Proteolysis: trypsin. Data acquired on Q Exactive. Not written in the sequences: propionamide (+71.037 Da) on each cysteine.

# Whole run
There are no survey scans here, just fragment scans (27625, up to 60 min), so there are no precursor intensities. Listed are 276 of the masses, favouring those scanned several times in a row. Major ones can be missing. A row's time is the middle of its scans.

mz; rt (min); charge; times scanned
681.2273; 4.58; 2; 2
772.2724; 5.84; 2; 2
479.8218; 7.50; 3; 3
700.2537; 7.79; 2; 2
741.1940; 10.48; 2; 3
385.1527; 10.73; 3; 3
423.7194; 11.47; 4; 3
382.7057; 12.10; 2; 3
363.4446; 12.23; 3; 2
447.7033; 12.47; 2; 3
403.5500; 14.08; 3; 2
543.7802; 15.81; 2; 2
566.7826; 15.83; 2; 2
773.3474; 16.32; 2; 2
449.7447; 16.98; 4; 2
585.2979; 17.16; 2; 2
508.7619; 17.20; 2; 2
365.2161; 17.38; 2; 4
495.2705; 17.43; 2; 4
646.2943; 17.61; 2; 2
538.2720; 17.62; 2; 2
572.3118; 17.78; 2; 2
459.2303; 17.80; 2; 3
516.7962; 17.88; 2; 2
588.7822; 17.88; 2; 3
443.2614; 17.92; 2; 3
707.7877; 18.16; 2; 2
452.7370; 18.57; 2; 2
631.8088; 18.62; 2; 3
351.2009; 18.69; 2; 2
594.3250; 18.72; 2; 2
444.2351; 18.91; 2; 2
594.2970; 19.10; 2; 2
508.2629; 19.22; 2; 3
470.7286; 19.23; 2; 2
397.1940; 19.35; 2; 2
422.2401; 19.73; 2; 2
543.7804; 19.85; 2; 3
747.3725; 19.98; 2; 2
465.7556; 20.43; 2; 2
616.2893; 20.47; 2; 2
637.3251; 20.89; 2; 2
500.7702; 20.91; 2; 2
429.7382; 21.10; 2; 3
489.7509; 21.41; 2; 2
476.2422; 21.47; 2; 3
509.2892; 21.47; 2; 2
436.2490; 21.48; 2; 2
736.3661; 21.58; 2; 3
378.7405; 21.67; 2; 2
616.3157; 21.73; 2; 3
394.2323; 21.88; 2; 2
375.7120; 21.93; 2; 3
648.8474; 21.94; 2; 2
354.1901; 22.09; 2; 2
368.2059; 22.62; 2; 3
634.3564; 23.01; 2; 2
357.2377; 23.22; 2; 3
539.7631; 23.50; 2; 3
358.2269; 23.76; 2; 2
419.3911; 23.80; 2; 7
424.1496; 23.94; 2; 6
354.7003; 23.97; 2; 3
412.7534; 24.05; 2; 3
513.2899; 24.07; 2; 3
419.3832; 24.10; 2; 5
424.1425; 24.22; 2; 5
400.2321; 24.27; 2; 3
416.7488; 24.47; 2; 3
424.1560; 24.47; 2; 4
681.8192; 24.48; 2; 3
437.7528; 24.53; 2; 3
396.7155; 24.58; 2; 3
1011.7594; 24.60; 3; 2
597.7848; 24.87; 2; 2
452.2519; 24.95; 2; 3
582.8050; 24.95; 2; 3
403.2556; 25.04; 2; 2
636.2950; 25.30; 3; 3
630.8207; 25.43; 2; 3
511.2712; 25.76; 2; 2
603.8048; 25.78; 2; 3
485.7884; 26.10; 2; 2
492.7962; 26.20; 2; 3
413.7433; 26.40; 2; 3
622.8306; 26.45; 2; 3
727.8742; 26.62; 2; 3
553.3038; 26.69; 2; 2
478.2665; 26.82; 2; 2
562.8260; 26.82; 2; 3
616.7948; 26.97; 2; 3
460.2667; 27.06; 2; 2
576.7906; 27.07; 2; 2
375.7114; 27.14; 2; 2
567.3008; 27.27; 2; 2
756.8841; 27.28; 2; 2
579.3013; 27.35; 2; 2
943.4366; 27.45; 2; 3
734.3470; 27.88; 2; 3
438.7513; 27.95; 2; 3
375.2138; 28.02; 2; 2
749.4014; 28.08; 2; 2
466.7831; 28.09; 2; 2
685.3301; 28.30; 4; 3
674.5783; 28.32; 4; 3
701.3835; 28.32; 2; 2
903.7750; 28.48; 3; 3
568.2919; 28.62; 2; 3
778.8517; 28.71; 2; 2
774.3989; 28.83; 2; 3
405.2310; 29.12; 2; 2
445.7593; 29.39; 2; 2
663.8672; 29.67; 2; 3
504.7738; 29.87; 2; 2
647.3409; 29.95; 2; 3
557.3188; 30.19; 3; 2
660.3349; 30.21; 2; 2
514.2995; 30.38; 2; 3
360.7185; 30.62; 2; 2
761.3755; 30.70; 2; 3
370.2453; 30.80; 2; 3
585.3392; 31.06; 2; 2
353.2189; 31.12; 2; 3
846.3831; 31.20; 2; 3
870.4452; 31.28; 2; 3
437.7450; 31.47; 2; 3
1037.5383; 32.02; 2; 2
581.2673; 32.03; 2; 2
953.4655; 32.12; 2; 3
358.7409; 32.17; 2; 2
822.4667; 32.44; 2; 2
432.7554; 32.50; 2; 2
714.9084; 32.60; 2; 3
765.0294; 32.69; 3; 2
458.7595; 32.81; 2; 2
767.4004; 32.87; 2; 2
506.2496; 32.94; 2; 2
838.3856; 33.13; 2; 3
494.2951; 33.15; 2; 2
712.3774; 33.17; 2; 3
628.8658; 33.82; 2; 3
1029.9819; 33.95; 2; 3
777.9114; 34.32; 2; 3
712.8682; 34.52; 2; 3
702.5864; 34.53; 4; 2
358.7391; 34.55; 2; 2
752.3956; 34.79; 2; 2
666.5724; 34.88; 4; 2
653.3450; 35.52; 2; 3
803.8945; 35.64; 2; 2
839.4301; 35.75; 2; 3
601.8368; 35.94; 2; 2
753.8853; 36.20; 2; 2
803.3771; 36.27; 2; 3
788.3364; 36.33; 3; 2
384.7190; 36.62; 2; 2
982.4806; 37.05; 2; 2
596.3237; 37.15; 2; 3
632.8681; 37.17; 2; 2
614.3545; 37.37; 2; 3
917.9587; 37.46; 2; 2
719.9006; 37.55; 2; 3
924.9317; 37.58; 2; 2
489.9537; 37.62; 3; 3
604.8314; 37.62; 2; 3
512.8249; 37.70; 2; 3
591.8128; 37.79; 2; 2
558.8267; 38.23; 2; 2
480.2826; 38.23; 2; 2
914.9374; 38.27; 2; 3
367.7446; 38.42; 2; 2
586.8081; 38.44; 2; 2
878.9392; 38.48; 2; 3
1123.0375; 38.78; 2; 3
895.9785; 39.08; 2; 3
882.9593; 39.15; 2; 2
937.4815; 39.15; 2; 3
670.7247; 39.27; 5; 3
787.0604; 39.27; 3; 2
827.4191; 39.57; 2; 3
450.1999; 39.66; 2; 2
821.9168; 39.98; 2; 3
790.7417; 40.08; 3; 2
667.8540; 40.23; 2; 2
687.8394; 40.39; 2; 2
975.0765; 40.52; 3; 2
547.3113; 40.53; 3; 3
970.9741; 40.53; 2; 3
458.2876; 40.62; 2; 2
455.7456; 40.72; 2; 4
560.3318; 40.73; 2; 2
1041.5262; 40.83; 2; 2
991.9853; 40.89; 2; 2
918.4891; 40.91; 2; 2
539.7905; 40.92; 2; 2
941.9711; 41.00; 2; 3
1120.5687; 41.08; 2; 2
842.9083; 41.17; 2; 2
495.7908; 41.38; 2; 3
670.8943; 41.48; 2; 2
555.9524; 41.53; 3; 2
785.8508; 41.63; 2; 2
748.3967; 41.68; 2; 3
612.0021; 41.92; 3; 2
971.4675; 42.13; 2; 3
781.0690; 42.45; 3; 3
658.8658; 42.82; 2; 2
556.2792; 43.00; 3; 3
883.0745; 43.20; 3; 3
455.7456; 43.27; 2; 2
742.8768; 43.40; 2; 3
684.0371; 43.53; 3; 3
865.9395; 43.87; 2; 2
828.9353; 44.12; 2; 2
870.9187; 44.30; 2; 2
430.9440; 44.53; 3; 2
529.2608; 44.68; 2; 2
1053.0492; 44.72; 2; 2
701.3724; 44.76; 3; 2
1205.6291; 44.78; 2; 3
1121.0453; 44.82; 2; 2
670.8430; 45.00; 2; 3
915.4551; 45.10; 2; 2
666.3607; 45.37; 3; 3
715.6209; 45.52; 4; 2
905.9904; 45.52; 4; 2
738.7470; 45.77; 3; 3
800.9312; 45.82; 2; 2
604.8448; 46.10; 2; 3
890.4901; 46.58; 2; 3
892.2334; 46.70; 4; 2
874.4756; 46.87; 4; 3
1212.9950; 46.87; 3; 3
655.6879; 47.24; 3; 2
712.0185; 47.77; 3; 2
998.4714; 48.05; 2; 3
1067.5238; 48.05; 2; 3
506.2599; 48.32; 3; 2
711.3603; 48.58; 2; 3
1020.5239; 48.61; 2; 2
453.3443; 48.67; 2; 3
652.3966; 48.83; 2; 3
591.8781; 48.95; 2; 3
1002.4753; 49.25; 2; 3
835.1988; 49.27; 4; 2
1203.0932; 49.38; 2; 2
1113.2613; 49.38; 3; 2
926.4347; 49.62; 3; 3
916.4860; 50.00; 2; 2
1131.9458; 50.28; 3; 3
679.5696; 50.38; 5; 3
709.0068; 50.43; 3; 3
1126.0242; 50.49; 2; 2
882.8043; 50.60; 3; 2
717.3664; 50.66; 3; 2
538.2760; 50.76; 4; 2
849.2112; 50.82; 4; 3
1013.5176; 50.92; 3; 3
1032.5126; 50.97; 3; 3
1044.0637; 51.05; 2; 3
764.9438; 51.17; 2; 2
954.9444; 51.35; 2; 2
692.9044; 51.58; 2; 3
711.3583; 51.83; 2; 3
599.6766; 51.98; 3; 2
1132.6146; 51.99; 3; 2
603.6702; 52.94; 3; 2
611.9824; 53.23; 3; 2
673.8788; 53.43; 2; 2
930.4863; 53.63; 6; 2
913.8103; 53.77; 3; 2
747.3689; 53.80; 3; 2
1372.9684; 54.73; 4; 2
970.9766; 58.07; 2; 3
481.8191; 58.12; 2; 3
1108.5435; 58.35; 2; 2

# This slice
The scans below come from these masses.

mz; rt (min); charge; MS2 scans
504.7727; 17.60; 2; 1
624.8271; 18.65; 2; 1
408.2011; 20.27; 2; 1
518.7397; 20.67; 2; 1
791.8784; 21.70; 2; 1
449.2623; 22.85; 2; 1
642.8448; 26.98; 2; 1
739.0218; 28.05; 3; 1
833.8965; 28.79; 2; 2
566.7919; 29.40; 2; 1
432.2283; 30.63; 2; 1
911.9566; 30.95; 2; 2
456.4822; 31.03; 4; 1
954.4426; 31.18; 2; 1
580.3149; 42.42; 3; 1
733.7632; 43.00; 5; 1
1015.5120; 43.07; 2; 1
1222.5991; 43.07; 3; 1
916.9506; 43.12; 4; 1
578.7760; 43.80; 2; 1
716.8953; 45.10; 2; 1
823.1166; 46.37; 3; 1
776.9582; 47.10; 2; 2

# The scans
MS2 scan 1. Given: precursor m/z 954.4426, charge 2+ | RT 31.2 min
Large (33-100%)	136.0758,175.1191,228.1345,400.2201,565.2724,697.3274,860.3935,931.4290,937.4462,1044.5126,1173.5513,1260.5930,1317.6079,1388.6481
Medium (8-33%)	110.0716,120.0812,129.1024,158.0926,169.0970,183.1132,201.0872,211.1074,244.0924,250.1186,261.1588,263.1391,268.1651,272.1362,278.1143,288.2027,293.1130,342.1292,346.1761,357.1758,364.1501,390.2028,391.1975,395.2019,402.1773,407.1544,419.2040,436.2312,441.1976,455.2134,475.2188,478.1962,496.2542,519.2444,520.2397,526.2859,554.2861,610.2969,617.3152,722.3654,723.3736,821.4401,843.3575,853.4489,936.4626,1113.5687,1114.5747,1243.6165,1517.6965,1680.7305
Ion assignments: y1 = 175.1191; y3 = 395.2019; y4 = 496.2542; y5 = 610.2969; y6 = 697.3274; y7 = 860.3935; y8 = 931.4290; y9 = 1044.5126; y10 = 1173.5513; y11 = 1260.5930; y12 = 1317.6079; y13 = 1388.6481; y14 = 1517.6965; y15 = 1680.7305; b2 = 228.1345; b3 = 391.1975; b4 = 520.2397; y1-NH3 = 158.0926; y7-NH3 = 843.3575; b2-NH3 = 211.1074; internal EA = 201.0872; internal NY-CO = 250.1186; internal NY = 278.1143; internal YE = 293.1130; internal YEA = 364.1501; internal NYE = 407.1544; internal NYEA = 478.1962; imm. Y = 136.0758
Rank 1: LNYEAGSEIAYSNTGYR
Posterior probability: 0.99

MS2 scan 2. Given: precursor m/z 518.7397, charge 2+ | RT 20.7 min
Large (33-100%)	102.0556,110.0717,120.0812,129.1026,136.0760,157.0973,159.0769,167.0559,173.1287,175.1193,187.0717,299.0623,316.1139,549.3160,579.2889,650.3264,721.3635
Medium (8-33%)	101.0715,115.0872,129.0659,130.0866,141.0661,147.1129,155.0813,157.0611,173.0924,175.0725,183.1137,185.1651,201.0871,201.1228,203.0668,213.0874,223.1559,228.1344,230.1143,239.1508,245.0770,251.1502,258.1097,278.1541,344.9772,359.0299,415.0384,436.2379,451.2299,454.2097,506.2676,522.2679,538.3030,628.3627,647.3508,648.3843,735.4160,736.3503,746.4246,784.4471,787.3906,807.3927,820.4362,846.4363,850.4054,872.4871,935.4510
Ion assignments: y1 = 175.1193; y3 = 451.2299; y4 = 522.2679; y5 = 579.2889; y6 = 650.3264; y7 = 721.3635; y8 = 850.4054; b2 = 187.0717; b3 = 316.1139; a2 = 159.0769; imm. E = 102.0556; imm. F = 120.0812
Rank 1: ADEAAGAFER
Posterior probability: 0.98
Further peaks fit a co-eluting peptide: VGAATEVEMK (2+, m/z 517.76): y1 = 147.1129; b2 = 157.0973; b3 = 228.1344; y2 = 278.1541; y4 = 506.2676; y6 = 736.3503; y7 = 807.3927; y9 = 935.4510

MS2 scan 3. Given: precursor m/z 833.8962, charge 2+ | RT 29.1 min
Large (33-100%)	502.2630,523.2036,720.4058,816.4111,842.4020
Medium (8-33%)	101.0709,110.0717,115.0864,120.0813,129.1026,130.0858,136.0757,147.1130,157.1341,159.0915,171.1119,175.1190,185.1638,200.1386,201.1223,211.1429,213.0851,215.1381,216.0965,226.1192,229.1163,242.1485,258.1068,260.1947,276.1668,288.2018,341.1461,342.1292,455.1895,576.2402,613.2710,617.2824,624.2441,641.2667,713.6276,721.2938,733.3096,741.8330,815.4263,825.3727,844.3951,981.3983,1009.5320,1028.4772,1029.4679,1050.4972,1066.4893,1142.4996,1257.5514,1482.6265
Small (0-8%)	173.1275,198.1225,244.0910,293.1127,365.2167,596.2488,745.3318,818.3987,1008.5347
Ion assignments: y1 = 175.1190; y2 = 276.1668; y4 = 502.2630; y5 = 617.2824; y7 = 842.4020; y8 = 1028.4772; y10 = 1257.5514; y12(2+) = 741.8330; b9 = 1050.4972; y12-NH3(2+) = 733.3096; a2 = 157.1341; internal PQD = 341.1461; internal DPE = 342.1292; internal PQDN = 455.1895; internal PQDNW = 641.2667; imm. Q = 101.0709; imm. W = 159.0915
Rank 1: AIPQDNWPQDPETR
Posterior probability: 0.99

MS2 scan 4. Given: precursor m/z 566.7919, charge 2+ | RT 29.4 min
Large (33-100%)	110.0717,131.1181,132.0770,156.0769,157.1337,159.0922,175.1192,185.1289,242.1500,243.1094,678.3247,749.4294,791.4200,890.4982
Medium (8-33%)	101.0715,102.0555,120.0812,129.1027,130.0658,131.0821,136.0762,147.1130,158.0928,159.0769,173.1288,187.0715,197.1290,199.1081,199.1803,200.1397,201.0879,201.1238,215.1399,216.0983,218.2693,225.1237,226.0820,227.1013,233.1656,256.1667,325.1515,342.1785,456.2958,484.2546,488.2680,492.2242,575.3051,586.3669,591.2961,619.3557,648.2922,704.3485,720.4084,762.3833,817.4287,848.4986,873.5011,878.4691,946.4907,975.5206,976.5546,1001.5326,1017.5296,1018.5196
Ion assignments: y1 = 175.1192; y4 = 492.2242; y5 = 591.2961; y6 = 678.3247; b2 = 243.1094; b3 = 342.1785; y1-NH3 = 158.0928; b2-NH3 = 226.0820; b3-NH3 = 325.1515; imm. Q = 101.0715
Rank 1: NQVLSVMADR
Posterior probability: 0.99

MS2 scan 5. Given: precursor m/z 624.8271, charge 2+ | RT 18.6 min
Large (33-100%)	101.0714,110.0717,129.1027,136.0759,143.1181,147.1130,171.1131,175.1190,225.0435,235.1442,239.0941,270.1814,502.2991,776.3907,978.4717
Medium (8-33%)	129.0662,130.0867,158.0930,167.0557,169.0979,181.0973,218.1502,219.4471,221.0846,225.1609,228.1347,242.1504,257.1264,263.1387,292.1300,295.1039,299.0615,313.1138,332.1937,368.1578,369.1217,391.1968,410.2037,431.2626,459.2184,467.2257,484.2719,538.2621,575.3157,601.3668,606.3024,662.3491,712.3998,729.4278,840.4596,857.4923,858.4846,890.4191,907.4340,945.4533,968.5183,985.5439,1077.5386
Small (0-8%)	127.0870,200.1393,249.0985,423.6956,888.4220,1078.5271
Ion assignments: no assignments
Rank 1: no confident match
Part of the spectrum fits: VYQQQVAVNAK (2+, m/z 624.34): y1 = 147.1130; y2 = 218.1502; b2 = 263.1387; y3 = 332.1937; b3 = 391.1968; y4 = 431.2626; y5 = 502.2991; y6 = 601.3668; y7 = 729.4278; y9 = 985.5439

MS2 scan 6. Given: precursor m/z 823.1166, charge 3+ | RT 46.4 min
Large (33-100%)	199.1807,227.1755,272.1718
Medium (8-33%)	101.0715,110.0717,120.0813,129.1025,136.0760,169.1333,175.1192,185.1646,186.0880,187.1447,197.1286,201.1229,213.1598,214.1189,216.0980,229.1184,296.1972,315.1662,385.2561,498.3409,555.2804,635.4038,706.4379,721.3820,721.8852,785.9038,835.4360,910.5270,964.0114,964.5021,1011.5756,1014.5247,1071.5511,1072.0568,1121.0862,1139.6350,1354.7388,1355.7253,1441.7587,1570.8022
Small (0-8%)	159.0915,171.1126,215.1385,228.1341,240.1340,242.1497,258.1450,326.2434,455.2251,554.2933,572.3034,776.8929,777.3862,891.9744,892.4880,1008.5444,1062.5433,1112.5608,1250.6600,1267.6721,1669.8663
Ion assignments: y1 = 175.1192; y2 = 272.1718; y3 = 385.2561; y4 = 498.3409; y5 = 635.4038; y6 = 706.4379; y8 = 910.5270; y9 = 1011.5756; y10 = 1139.6350; y13 = 1441.7587; y13(2+) = 721.3820; y14 = 1570.8022; y14(2+) = 785.9038; y15 = 1669.8663; y15(2+) = 835.4360; y16(2+) = 891.9744; y18(2+) = 964.0114; y19(2+) = 1014.5247; y20(2+) = 1071.5511; y21(2+) = 1121.0862; b2 = 227.1755; b3 = 326.2434; y11-NH3 = 1250.6600; y14-H2O(2+) = 776.8929; y14-NH3(2+) = 777.3862; y20-H2O(2+) = 1062.5433; a2 = 199.1807; internal IV-CO = 185.1646; internal SL = 201.1229; internal IV = 213.1598; internal VN = 214.1189; internal NT = 216.0980; internal VE = 229.1184; internal GSL-H2O = 240.1340; internal GSL = 258.1450; internal VNT = 315.1662; imm. Q = 101.0715; imm. H = 110.0717; imm. F = 120.0813; y13(2+) M+1 = 721.8852; y20(2+) M+1 = 1072.0568
Rank 1: LIVNTGSLVESSQQTGFAHLLPR
Posterior probability: 0.99

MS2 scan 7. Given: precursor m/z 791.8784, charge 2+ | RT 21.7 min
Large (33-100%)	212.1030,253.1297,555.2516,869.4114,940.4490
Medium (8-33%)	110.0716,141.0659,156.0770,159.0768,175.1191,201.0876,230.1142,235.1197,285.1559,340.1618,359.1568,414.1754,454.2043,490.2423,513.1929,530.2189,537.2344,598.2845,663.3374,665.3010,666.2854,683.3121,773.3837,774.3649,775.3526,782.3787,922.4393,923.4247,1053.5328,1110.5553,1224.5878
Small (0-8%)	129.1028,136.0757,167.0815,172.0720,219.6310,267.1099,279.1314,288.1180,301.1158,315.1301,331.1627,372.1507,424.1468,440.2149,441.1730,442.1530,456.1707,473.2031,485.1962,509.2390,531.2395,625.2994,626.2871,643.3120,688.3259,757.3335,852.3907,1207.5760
Ion assignments: y1 = 156.0770; y2 = 253.1297; y3 = 340.1618; y4 = 454.2043; y5 = 555.2516; y6 = 683.3121; y7 = 782.3787; y8 = 869.4114; y9 = 940.4490; y10 = 1053.5328; y11 = 1110.5553; y12 = 1224.5878; b2 = 159.0768; b3 = 230.1142; b4 = 359.1568; b5 = 473.2031; b6 = 530.2189; y2-H2O = 235.1197; y6-H2O = 665.3010; y6-NH3 = 666.2854; y8-NH3 = 852.3907; y9-H2O = 922.4393; y9-NH3 = 923.4247; y12-NH3 = 1207.5760; b2-H2O = 141.0659; b3-H2O = 212.1030; b5-NH3 = 456.1707; b6-NH3 = 513.1929; b7-H2O = 625.2994; a4 = 331.1627; internal NG = 172.0720; internal AE = 201.0876; internal NGI = 285.1559; internal SAE = 288.1180; internal ENG = 301.1158; internal AEN = 315.1301; internal AENG = 372.1507; imm. H = 110.0716
Rank 1: ASAENGIASVQTNSPH
Posterior probability: 0.99

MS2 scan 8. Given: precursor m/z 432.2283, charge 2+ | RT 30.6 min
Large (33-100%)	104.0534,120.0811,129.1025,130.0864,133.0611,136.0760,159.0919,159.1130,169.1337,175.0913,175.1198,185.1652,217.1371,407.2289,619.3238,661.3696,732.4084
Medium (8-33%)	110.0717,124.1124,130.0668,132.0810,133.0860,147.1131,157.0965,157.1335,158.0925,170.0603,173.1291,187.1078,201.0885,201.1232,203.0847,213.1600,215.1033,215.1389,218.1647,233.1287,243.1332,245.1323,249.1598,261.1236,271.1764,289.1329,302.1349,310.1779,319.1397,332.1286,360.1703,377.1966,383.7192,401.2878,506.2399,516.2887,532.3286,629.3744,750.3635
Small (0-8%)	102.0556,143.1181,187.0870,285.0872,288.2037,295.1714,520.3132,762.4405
Ion assignments: y1 = 175.1198; y2 = 288.2037; y3 = 401.2878; y4 = 532.3286; y5 = 661.3696; y6 = 732.4084; b2 = 203.0847; b3 = 332.1286; y1-NH3 = 158.0925; y2-NH3 = 271.1764; a2 = 175.0913; imm. E = 102.0556; imm. M = 104.0534
Rank 1: MAEMLLR
Posterior probability: 0.90

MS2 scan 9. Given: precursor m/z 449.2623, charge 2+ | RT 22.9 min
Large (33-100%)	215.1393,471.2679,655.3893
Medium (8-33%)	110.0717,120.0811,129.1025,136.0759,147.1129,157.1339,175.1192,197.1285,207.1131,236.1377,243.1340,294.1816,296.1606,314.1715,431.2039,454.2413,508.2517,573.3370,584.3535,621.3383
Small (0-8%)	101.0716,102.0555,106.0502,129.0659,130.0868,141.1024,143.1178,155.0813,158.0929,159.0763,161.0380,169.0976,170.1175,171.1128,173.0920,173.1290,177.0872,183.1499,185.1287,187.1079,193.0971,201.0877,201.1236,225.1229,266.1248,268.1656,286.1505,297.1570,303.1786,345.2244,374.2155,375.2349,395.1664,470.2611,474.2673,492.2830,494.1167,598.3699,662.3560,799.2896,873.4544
Ion assignments: y1 = 175.1192; y2 = 303.1786; y3 = 374.2155; y4 = 471.2679; y4(2+) = 236.1377; y5 = 584.3535; y6 = 655.3893; b2 = 243.1340; b3 = 314.1715; y1-NH3 = 158.0929; y2-NH3 = 286.1505; y4-NH3 = 454.2413; b2-H2O = 225.1229; b3-H2O = 296.1606; a1 = 102.0555; a2 = 215.1393; internal PA-CO = 141.1024; internal IA-CO = 157.1339; internal PA = 169.0976; internal IA = 185.1287; internal PAQ = 297.1570; imm. Q = 101.0716
Rank 1: EIAIPAQR
Posterior probability: 0.99

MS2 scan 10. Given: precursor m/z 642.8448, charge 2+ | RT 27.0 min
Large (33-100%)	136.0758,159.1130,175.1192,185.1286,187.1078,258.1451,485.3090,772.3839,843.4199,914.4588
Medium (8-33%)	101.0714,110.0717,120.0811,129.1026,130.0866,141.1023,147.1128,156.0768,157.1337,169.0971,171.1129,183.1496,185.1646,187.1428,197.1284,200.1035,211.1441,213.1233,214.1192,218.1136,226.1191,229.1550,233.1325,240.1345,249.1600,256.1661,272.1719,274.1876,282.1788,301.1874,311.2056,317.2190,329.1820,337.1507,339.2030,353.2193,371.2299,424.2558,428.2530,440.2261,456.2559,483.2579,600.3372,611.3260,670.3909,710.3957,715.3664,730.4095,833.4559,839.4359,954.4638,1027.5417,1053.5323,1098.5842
Ion assignments: y1 = 147.1128; y3 = 317.2190; y5 = 485.3090; y6 = 600.3372; y7 = 715.3664; y8 = 772.3839; y9 = 843.4199; y10 = 914.4588; y11 = 1027.5417; y12 = 1098.5842; b2 = 187.1078; b3 = 258.1451; b4 = 371.2299; y1-H2O = 129.1026; y1-NH3 = 130.0866; b2-H2O = 169.0971; b3-H2O = 240.1345; b4-H2O = 353.2193; b5-H2O = 424.2558; a2 = 159.1130; internal AL-CO = 157.1337; internal VA = 171.1129; internal AL = 185.1286; internal AAG = 200.1035; internal PAG = 226.1191; internal ALA = 256.1661; internal PAGI = 339.2030
Rank 1: SVALAAGDDPAGIK
Posterior probability: 0.99

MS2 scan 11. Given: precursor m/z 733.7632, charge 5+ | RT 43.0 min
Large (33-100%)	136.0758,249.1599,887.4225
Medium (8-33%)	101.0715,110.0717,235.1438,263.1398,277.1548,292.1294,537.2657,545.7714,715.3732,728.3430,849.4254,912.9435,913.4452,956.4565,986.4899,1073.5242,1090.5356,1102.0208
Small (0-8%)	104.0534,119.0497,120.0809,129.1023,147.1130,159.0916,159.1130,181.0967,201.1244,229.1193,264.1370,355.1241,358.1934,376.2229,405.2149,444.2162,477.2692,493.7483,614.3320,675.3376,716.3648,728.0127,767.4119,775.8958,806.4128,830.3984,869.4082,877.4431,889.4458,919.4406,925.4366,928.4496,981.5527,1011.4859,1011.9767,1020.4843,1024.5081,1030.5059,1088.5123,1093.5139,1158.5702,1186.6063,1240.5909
Ion assignments: y1 = 147.1130; y3 = 376.2229; y4 = 477.2692; y5 = 614.3320; y6 = 715.3732; y6(2+) = 358.1934; y7 = 830.3984; y8 = 887.4225; y8(2+) = 444.2162; y9 = 986.4899; y9(2+) = 493.7483; y10 = 1073.5242; y10(2+) = 537.2657; y11 = 1186.6063; y12(2+) = 675.3376; y16(2+) = 925.4366; y18(2+) = 1030.5059; b2 = 277.1548; b3 = 405.2149; b19(2+) = 1158.5702; y1-H2O = 129.1023; y8-H2O = 869.4082; y19-NH3(2+) = 1090.5356; b9-NH3 = 1088.5123; a2 = 249.1599; internal LS = 201.1244; internal YQ-CO = 264.1370; internal YQ = 292.1294; imm. Q = 101.0715; imm. H = 110.0717; imm. Y = 136.0758; imm. W = 159.0916
Rank 1: IYQYLTEHGLSYHPLWEQGYLSVGDTHTTQK
Posterior probability: 0.99

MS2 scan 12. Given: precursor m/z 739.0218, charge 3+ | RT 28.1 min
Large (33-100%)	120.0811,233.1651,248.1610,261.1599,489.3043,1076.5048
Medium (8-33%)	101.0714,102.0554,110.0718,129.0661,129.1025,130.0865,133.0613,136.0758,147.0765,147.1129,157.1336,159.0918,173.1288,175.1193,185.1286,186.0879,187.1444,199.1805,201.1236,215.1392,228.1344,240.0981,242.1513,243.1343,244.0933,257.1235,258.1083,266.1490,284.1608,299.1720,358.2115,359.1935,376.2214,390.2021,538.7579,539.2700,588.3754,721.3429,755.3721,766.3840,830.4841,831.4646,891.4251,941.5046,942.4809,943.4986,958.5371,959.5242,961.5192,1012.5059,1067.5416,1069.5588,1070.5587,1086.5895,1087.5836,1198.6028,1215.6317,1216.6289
Ion assignments: y1 = 147.1129; y2 = 248.1610; y10 = 1067.5416; y14(2+) = 755.3721; y17(2+) = 891.4251; b2 = 186.0879; y1-H2O = 129.1025; y1-NH3 = 130.0865; a1 = 101.0714; imm. E = 102.0554; imm. H = 110.0718; imm. F = 120.0811; imm. Y = 136.0758
Rank 1: QGFTGSQGTFHSEQAIAYGTK
Posterior probability: 0.70

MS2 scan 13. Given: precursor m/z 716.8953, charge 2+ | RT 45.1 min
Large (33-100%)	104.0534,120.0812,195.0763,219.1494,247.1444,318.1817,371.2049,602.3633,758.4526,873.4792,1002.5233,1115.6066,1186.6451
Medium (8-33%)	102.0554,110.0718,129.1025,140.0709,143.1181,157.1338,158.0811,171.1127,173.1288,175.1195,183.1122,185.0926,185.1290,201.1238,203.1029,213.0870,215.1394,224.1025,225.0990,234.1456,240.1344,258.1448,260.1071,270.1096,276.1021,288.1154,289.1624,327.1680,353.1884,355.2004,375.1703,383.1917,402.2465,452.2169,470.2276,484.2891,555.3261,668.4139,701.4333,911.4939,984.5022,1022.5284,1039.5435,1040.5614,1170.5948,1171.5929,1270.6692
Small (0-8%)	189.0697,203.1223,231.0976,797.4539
Ion assignments: y1 = 175.1195; y2 = 289.1624; y3 = 402.2465; y5 = 602.3633; y6 = 701.4333; y7 = 758.4526; y8 = 873.4792; y9 = 1002.5233; y10 = 1115.6066; y11 = 1186.6451; b2 = 247.1444; b3 = 318.1817; a2 = 219.1494; internal VA-CO = 143.1181; internal AL-CO = 157.1338; internal VA = 171.1127; internal SL-CO = 173.1288; internal SL-H2O = 183.1122; internal AL = 185.1290; internal SL = 201.1238; imm. E = 102.0554; imm. F = 120.0812
Rank 1: FVALEDGVSLLNR
Posterior probability: 0.99
Further peaks fit a co-eluting peptide: ETGLSLSGMVMQNELALHSK (3+, m/z 715.70): b2 = 231.0976; y2 = 234.1456; y3 = 371.2049; y4 = 484.2891; y5 = 555.3261; y6 = 668.4139; y7 = 797.4539; y8 = 911.4939; y10 = 1170.5948

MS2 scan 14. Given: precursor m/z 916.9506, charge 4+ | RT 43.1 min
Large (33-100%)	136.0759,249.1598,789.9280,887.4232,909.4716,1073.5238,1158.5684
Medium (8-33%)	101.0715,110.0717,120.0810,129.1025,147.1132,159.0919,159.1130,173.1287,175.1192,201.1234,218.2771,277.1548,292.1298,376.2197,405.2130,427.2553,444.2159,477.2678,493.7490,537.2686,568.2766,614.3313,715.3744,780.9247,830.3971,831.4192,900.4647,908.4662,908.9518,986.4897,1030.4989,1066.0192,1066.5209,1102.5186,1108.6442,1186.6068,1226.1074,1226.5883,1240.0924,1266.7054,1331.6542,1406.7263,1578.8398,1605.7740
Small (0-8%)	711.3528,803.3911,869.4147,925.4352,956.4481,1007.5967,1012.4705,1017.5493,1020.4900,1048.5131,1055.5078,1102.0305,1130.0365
Same neutral mass as scan 11, at another charge and at about the same time. The peaks in common include scan 11's y8(2+), y9, y9(2+), y10, y10(2+), y11, y16(2+) and y18(2+).
Ion assignments: y1 = 147.1132; y3 = 376.2197; y4 = 477.2678; y5 = 614.3313; y6 = 715.3744; y7 = 830.3971; y8 = 887.4232; y8(2+) = 444.2159; y9 = 986.4897; y9(2+) = 493.7490; y10 = 1073.5238; y10(2+) = 537.2686; y11 = 1186.6068; y16(2+) = 925.4352; y18(2+) = 1030.4989; b2 = 277.1548; b3 = 405.2130; b4 = 568.2766; b8 = 1048.5131; b13 = 1605.7740; b13(2+) = 803.3911; b15(2+) = 908.4662; b17(2+) = 1066.0192; b19(2+) = 1158.5684; b20(2+) = 1240.0924; y1-H2O = 129.1025; y8-H2O = 869.4147; y10-H2O = 1055.5078; y12-H2O = 1331.6542; a2 = 249.1598; internal LS-CO = 173.1287; internal LS = 201.1234; internal YQ = 292.1298; imm. Q = 101.0715; imm. H = 110.0717; imm. Y = 136.0759; imm. W = 159.0919; b17(2+) M+1 = 1066.5209
Rank 1: IYQYLTEHGLSYHPLWEQGYLSVGDTHTTQK
Posterior probability: 0.99

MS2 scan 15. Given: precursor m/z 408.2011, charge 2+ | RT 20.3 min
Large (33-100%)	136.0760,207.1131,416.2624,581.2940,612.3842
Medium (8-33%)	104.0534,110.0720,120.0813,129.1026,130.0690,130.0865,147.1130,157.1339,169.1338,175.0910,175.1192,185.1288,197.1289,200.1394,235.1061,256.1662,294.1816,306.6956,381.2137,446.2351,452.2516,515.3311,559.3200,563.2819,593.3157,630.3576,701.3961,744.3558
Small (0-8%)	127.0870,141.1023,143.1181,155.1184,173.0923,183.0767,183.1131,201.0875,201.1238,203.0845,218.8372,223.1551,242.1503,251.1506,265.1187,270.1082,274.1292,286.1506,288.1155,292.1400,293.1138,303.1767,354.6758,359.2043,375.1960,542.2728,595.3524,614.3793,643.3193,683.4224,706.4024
Ion assignments: y1 = 147.1130; y2 = 294.1816; y3 = 381.2137; y4 = 452.2516; y5 = 581.2940; y6 = 744.3558; b2 = 235.1061; y1-H2O = 129.1026; y1-NH3 = 130.0865; y5-H2O = 563.2819; a2 = 207.1131; imm. F = 120.0813; imm. Y = 136.0760
Rank 1: AYEASFK
Posterior probability: 0.99

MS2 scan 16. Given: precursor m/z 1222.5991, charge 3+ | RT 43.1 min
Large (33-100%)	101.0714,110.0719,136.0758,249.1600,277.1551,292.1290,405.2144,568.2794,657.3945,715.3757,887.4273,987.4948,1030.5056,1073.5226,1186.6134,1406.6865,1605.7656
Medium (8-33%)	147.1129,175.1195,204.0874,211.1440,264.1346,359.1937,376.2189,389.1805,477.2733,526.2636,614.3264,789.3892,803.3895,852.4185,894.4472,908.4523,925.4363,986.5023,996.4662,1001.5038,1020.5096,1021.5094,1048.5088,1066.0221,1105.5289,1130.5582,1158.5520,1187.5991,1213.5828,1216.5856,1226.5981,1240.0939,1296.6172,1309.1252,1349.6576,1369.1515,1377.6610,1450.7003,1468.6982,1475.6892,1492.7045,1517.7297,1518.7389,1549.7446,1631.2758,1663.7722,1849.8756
Ion assignments: y1 = 147.1129; y3 = 376.2189; y4 = 477.2733; y5 = 614.3264; y6 = 715.3757; y8 = 887.4273; y9 = 986.5023; y10 = 1073.5226; y11 = 1186.6134; y12 = 1349.6576; y13 = 1406.6865; y15 = 1663.7722; y16 = 1849.8756; y16(2+) = 925.4363; y18(2+) = 1030.5056; y23(2+) = 1309.1252; y24(2+) = 1377.6610; y26(2+) = 1492.7045; b2 = 277.1551; b3 = 405.2144; b4 = 568.2794; b8 = 1048.5088; b9 = 1105.5289; b12 = 1468.6982; b13 = 1605.7656; b13(2+) = 803.3895; b15(2+) = 908.4523; b16(2+) = 1001.5038; b17(2+) = 1066.0221; b19(2+) = 1158.5520; b20(2+) = 1240.0939; b21(2+) = 1296.6172; b25(2+) = 1475.6892; y3-NH3 = 359.1937; y14-NH3 = 1517.7297; y18-H2O(2+) = 1021.5094; y24-NH3(2+) = 1369.1515; b12-H2O = 1450.7003; a2 = 249.1600; a8 = 1020.5096; precursor-NH3(3+) = 1216.5856; internal PL = 211.1440; internal YQ-CO = 264.1346; internal YQ = 292.1290; internal PLWE = 526.2636; imm. Q = 101.0714; imm. H = 110.0719; imm. Y = 136.0758; y14-NH3 M+1 = 1518.7389
Rank 1: IYQYLTEHGLSYHPLWEQGYLSVGDTHTTQK picked at isotope +1
Posterior probability: 0.99

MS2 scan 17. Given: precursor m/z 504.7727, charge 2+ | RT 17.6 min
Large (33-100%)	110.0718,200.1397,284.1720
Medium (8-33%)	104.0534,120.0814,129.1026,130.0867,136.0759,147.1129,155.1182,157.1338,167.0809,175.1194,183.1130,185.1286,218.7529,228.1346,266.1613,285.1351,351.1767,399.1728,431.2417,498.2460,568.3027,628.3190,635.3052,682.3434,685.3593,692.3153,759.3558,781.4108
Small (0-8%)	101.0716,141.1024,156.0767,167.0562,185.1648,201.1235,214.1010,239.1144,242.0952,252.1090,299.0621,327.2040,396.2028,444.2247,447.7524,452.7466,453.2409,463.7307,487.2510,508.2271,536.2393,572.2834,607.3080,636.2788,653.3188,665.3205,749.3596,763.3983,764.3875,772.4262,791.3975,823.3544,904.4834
Ion assignments: y1 = 147.1129; y2 = 284.1720; y3 = 431.2417; y4 = 568.3027; y5 = 682.3434; y6 = 781.4108; y7(2+) = 447.7524; b2 = 228.1346; b3 = 327.2040; y1-H2O = 129.1026; y1-NH3 = 130.0867; y2-H2O = 266.1613; y5-NH3 = 665.3205; y6-NH3 = 764.3875; a2 = 200.1397; internal NH = 252.1090; internal HF = 285.1351; internal VNH = 351.1767; internal VNHF = 498.2460; internal NHFH = 536.2393; imm. H = 110.0718; imm. F = 120.0814
Rank 1: NLVNHFHK
Posterior probability: 0.99

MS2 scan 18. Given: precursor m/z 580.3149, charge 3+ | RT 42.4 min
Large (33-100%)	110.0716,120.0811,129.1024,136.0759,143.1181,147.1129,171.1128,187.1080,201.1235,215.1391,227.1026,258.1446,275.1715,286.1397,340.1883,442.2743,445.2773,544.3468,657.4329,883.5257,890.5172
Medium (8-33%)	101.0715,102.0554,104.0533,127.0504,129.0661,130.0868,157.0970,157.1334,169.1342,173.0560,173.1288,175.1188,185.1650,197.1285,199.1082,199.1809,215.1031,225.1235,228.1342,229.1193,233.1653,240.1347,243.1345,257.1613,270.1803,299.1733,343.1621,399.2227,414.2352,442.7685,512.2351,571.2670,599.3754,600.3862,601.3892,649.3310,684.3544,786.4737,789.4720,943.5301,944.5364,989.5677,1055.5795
Ion assignments: y1 = 147.1129; y2 = 275.1715; y4 = 445.2773; y5 = 544.3468; y6 = 657.4329; y7 = 786.4737; y8 = 883.5257; y10 = 1055.5795; b2 = 173.0560; b3 = 286.1397; b4 = 343.1621; b7 = 684.3544; y1-H2O = 129.1024; y1-NH3 = 130.0868; y2-H2O = 257.1613; a3 = 258.1446; internal LGV = 270.1803; internal GIQ = 299.1733; internal PEL = 340.1883; internal LGVE = 399.2227; imm. Q = 101.0715; imm. E = 102.0554
Rank 1: GDLGVEIGDPELVGIQK
Posterior probability: 0.99

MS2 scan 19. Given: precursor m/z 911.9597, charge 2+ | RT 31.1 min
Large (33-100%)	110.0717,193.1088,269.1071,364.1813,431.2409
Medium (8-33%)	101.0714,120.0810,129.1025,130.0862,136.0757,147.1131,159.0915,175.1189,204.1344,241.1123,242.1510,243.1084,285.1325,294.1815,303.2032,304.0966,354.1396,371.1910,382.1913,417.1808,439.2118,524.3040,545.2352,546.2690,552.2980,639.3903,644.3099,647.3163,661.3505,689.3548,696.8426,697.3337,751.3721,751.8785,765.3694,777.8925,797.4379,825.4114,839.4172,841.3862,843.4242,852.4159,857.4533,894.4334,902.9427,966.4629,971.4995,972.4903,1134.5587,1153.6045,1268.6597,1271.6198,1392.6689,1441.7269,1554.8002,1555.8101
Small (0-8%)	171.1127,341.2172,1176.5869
Ion assignments: y1 = 147.1131; y2 = 294.1815; y3 = 431.2409; y4 = 546.2690; y5 = 647.3163; y7 = 857.4533; y8 = 971.4995; y9 = 1134.5587; y10 = 1271.6198; y12 = 1441.7269; y13 = 1554.8002; y14(2+) = 843.4242; b2 = 269.1071; b3 = 382.1913; b4 = 439.2118; b5 = 552.2980; b6 = 689.3548; b7 = 852.4159; b8 = 966.4629; b10 = 1176.5869; b12 = 1392.6689; b12(2+) = 696.8426; b13(2+) = 765.3694; y1-H2O = 129.1025; y1-NH3 = 130.0862; b3-H2O = 364.1813; a2 = 241.1123; a5 = 524.3040; precursor-H2O(2+) = 902.9427; internal IG = 171.1127; internal HF = 285.1325; internal TDH = 354.1396; imm. H = 110.0717; imm. F = 120.0810; imm. Y = 136.0757; y13 M+1 = 1555.8101
Rank 1: HMIGLHYNPITDHFK
Posterior probability: 0.99

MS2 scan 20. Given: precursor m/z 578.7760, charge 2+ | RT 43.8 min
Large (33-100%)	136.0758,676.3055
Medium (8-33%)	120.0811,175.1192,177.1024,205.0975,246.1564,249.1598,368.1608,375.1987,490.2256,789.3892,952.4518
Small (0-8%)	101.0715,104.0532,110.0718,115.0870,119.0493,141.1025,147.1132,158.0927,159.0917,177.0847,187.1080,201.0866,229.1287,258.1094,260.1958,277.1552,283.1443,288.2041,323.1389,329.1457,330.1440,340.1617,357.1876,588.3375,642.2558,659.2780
Ion assignments: y1 = 175.1192; y2 = 246.1564; y3 = 375.1987; y4 = 490.2256; y5 = 676.3055; y6 = 789.3892; y7 = 952.4518; b2 = 205.0975; b3 = 368.1608; y1-NH3 = 158.0927; y2-NH3 = 229.1287; y3-H2O = 357.1876; y5-NH3 = 659.2780; y5-NH3(2+) = 330.1440; a2 = 177.1024; a3 = 340.1617; internal EA = 201.0866; internal YL-CO = 249.1598; internal YL = 277.1552; imm. F = 120.0811; imm. Y = 136.0758; imm. W = 159.0917
Rank 1: GFYLWDEAR
Posterior probability: 0.99

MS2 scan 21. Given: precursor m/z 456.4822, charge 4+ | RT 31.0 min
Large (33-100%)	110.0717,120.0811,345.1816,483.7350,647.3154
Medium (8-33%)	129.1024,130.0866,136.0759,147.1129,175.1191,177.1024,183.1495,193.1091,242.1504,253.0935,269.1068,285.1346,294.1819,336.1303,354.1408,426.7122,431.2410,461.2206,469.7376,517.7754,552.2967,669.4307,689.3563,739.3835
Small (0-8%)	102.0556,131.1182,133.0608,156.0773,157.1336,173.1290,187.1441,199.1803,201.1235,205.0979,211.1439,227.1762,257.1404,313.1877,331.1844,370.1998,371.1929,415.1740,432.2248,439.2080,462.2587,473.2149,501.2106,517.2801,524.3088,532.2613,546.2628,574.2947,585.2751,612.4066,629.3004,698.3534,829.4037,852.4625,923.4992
Same neutral mass as scan 19, in a different charge state and at about the same time. Recurring here: scan 19's b4, b5, b6, y1, y2, y3, y4 and y5.
Ion assignments: y1 = 147.1129; y2 = 294.1819; y3 = 431.2410; y4 = 546.2628; y5 = 647.3154; b2 = 269.1068; b4 = 439.2080; b5 = 552.2967; b6 = 689.3563; b6(2+) = 345.1816; b7(2+) = 426.7122; b8(2+) = 483.7350; b9(2+) = 532.2613; y1-H2O = 129.1024; y1-NH3 = 130.0866; y5-H2O = 629.3004; internal PI-CO = 183.1495; internal PI = 211.1439; internal DH = 253.0935; internal HF-CO = 257.1404; internal HF = 285.1346; internal TDH-H2O = 336.1303; internal TDH = 354.1408; internal HYN = 415.1740; internal TDHF = 501.2106; imm. H = 110.0717; imm. F = 120.0811; imm. Y = 136.0759
Rank 1: HMIGLHYNPITDHFK
Posterior probability: 0.99

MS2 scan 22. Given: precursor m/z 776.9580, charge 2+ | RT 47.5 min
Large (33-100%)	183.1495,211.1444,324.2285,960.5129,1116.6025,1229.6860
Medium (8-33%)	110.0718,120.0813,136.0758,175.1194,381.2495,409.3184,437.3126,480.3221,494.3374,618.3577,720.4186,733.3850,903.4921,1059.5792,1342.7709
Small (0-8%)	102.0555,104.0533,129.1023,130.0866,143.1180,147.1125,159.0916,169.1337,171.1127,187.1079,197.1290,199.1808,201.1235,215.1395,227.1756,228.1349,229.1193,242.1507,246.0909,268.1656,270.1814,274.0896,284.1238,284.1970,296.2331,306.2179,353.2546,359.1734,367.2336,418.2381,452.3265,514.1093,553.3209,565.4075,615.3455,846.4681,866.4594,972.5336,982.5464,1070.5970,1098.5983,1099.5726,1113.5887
Ion assignments: y1 = 175.1194; y4 = 418.2381; y6 = 618.3577; y7 = 733.3850; y8 = 846.4681; y9 = 903.4921; y10 = 960.5129; y11 = 1059.5792; y12 = 1116.6025; y13 = 1229.6860; y13(2+) = 615.3455; y14 = 1342.7709; y15(2+) = 720.4186; b2 = 211.1444; b3 = 324.2285; b4 = 437.3126; b5 = 494.3374; y12-H2O = 1098.5983; y12-NH3 = 1099.5726; b3-H2O = 306.2179; a2 = 183.1495; a3 = 296.2331; a4 = 409.3184; internal IG-CO = 143.1180; internal IG = 171.1127; internal LT-H2O = 197.1290; internal II-CO = 199.1808; internal SL = 201.1235; internal LT = 215.1395; internal II = 227.1756; internal GGI = 228.1349; internal ID = 229.1193; internal IGV = 270.1814; internal IIG = 284.1970; internal PIIG = 381.2495; internal PIIGV = 480.3221
Rank 1: LPIIGVGGIDSLTAAR
Posterior probability: 0.99

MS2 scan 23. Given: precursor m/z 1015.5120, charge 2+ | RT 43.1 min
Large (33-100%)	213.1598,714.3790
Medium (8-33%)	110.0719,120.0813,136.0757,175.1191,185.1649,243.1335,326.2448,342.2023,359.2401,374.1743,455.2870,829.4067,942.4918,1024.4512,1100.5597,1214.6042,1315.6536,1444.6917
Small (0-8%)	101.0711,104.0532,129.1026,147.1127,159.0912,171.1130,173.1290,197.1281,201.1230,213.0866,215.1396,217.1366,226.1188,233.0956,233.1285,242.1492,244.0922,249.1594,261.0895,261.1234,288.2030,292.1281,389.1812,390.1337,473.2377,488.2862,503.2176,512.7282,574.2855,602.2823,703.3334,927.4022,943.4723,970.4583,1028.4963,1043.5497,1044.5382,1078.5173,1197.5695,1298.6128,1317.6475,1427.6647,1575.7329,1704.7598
Ion assignments: y1 = 175.1191; y2 = 288.2030; y3 = 359.2401; y4 = 488.2862; y6 = 714.3790; y7 = 829.4067; y8 = 942.4918; y10 = 1100.5597; y11 = 1214.6042; y12 = 1315.6536; y13 = 1444.6917; y14 = 1575.7329; b2 = 213.1598; b3 = 326.2448; b4 = 455.2870; y11-NH3 = 1197.5695; y13-NH3 = 1427.6647; b9-NH3 = 970.4583; a2 = 185.1649; internal TI-H2O = 197.1281; internal DP = 213.0866; internal TI = 215.1396; internal EM-CO = 233.0956; internal IE = 243.1335; internal EM = 261.0895; internal VIE = 342.2023; internal IEM = 374.1743; internal EME = 390.1337; internal IEME = 503.2176; imm. M = 104.0532
Rank 1: LVIEMETNGTIDPEEAIR
Posterior probability: 0.99

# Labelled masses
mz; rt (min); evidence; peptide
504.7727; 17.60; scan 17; NLVNHFHK
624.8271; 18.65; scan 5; unknown
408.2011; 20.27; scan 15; AYEASFK
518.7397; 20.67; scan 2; ADEAAGAFER
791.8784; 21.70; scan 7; ASAENGIASVQTNSPH
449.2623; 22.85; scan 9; EIAIPAQR
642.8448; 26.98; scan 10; SVALAAGDDPAGIK
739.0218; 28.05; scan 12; QGFTGSQGTFHSEQAIAYGTK (uncertain)
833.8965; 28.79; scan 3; AIPQDNWPQDPETR
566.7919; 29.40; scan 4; NQVLSVMADR
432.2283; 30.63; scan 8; MAEMLLR
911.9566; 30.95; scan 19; HMIGLHYNPITDHFK
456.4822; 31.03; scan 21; HMIGLHYNPITDHFK
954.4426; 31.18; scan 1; LNYEAGSEIAYSNTGYR
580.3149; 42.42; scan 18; GDLGVEIGDPELVGIQK
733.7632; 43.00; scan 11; IYQYLTEHGLSYHPLWEQGYLSVGDTHTTQK
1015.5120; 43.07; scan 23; LVIEMETNGTIDPEEAIR
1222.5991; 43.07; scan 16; IYQYLTEHGLSYHPLWEQGYLSVGDTHTTQK picked at isotope +1
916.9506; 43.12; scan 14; IYQYLTEHGLSYHPLWEQGYLSVGDTHTTQK
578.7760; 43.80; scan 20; GFYLWDEAR
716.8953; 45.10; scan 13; FVALEDGVSLLNR
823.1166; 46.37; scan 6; LIVNTGSLVESSQQTGFAHLLPR
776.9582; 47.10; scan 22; LPIIGVGGIDSLTAAR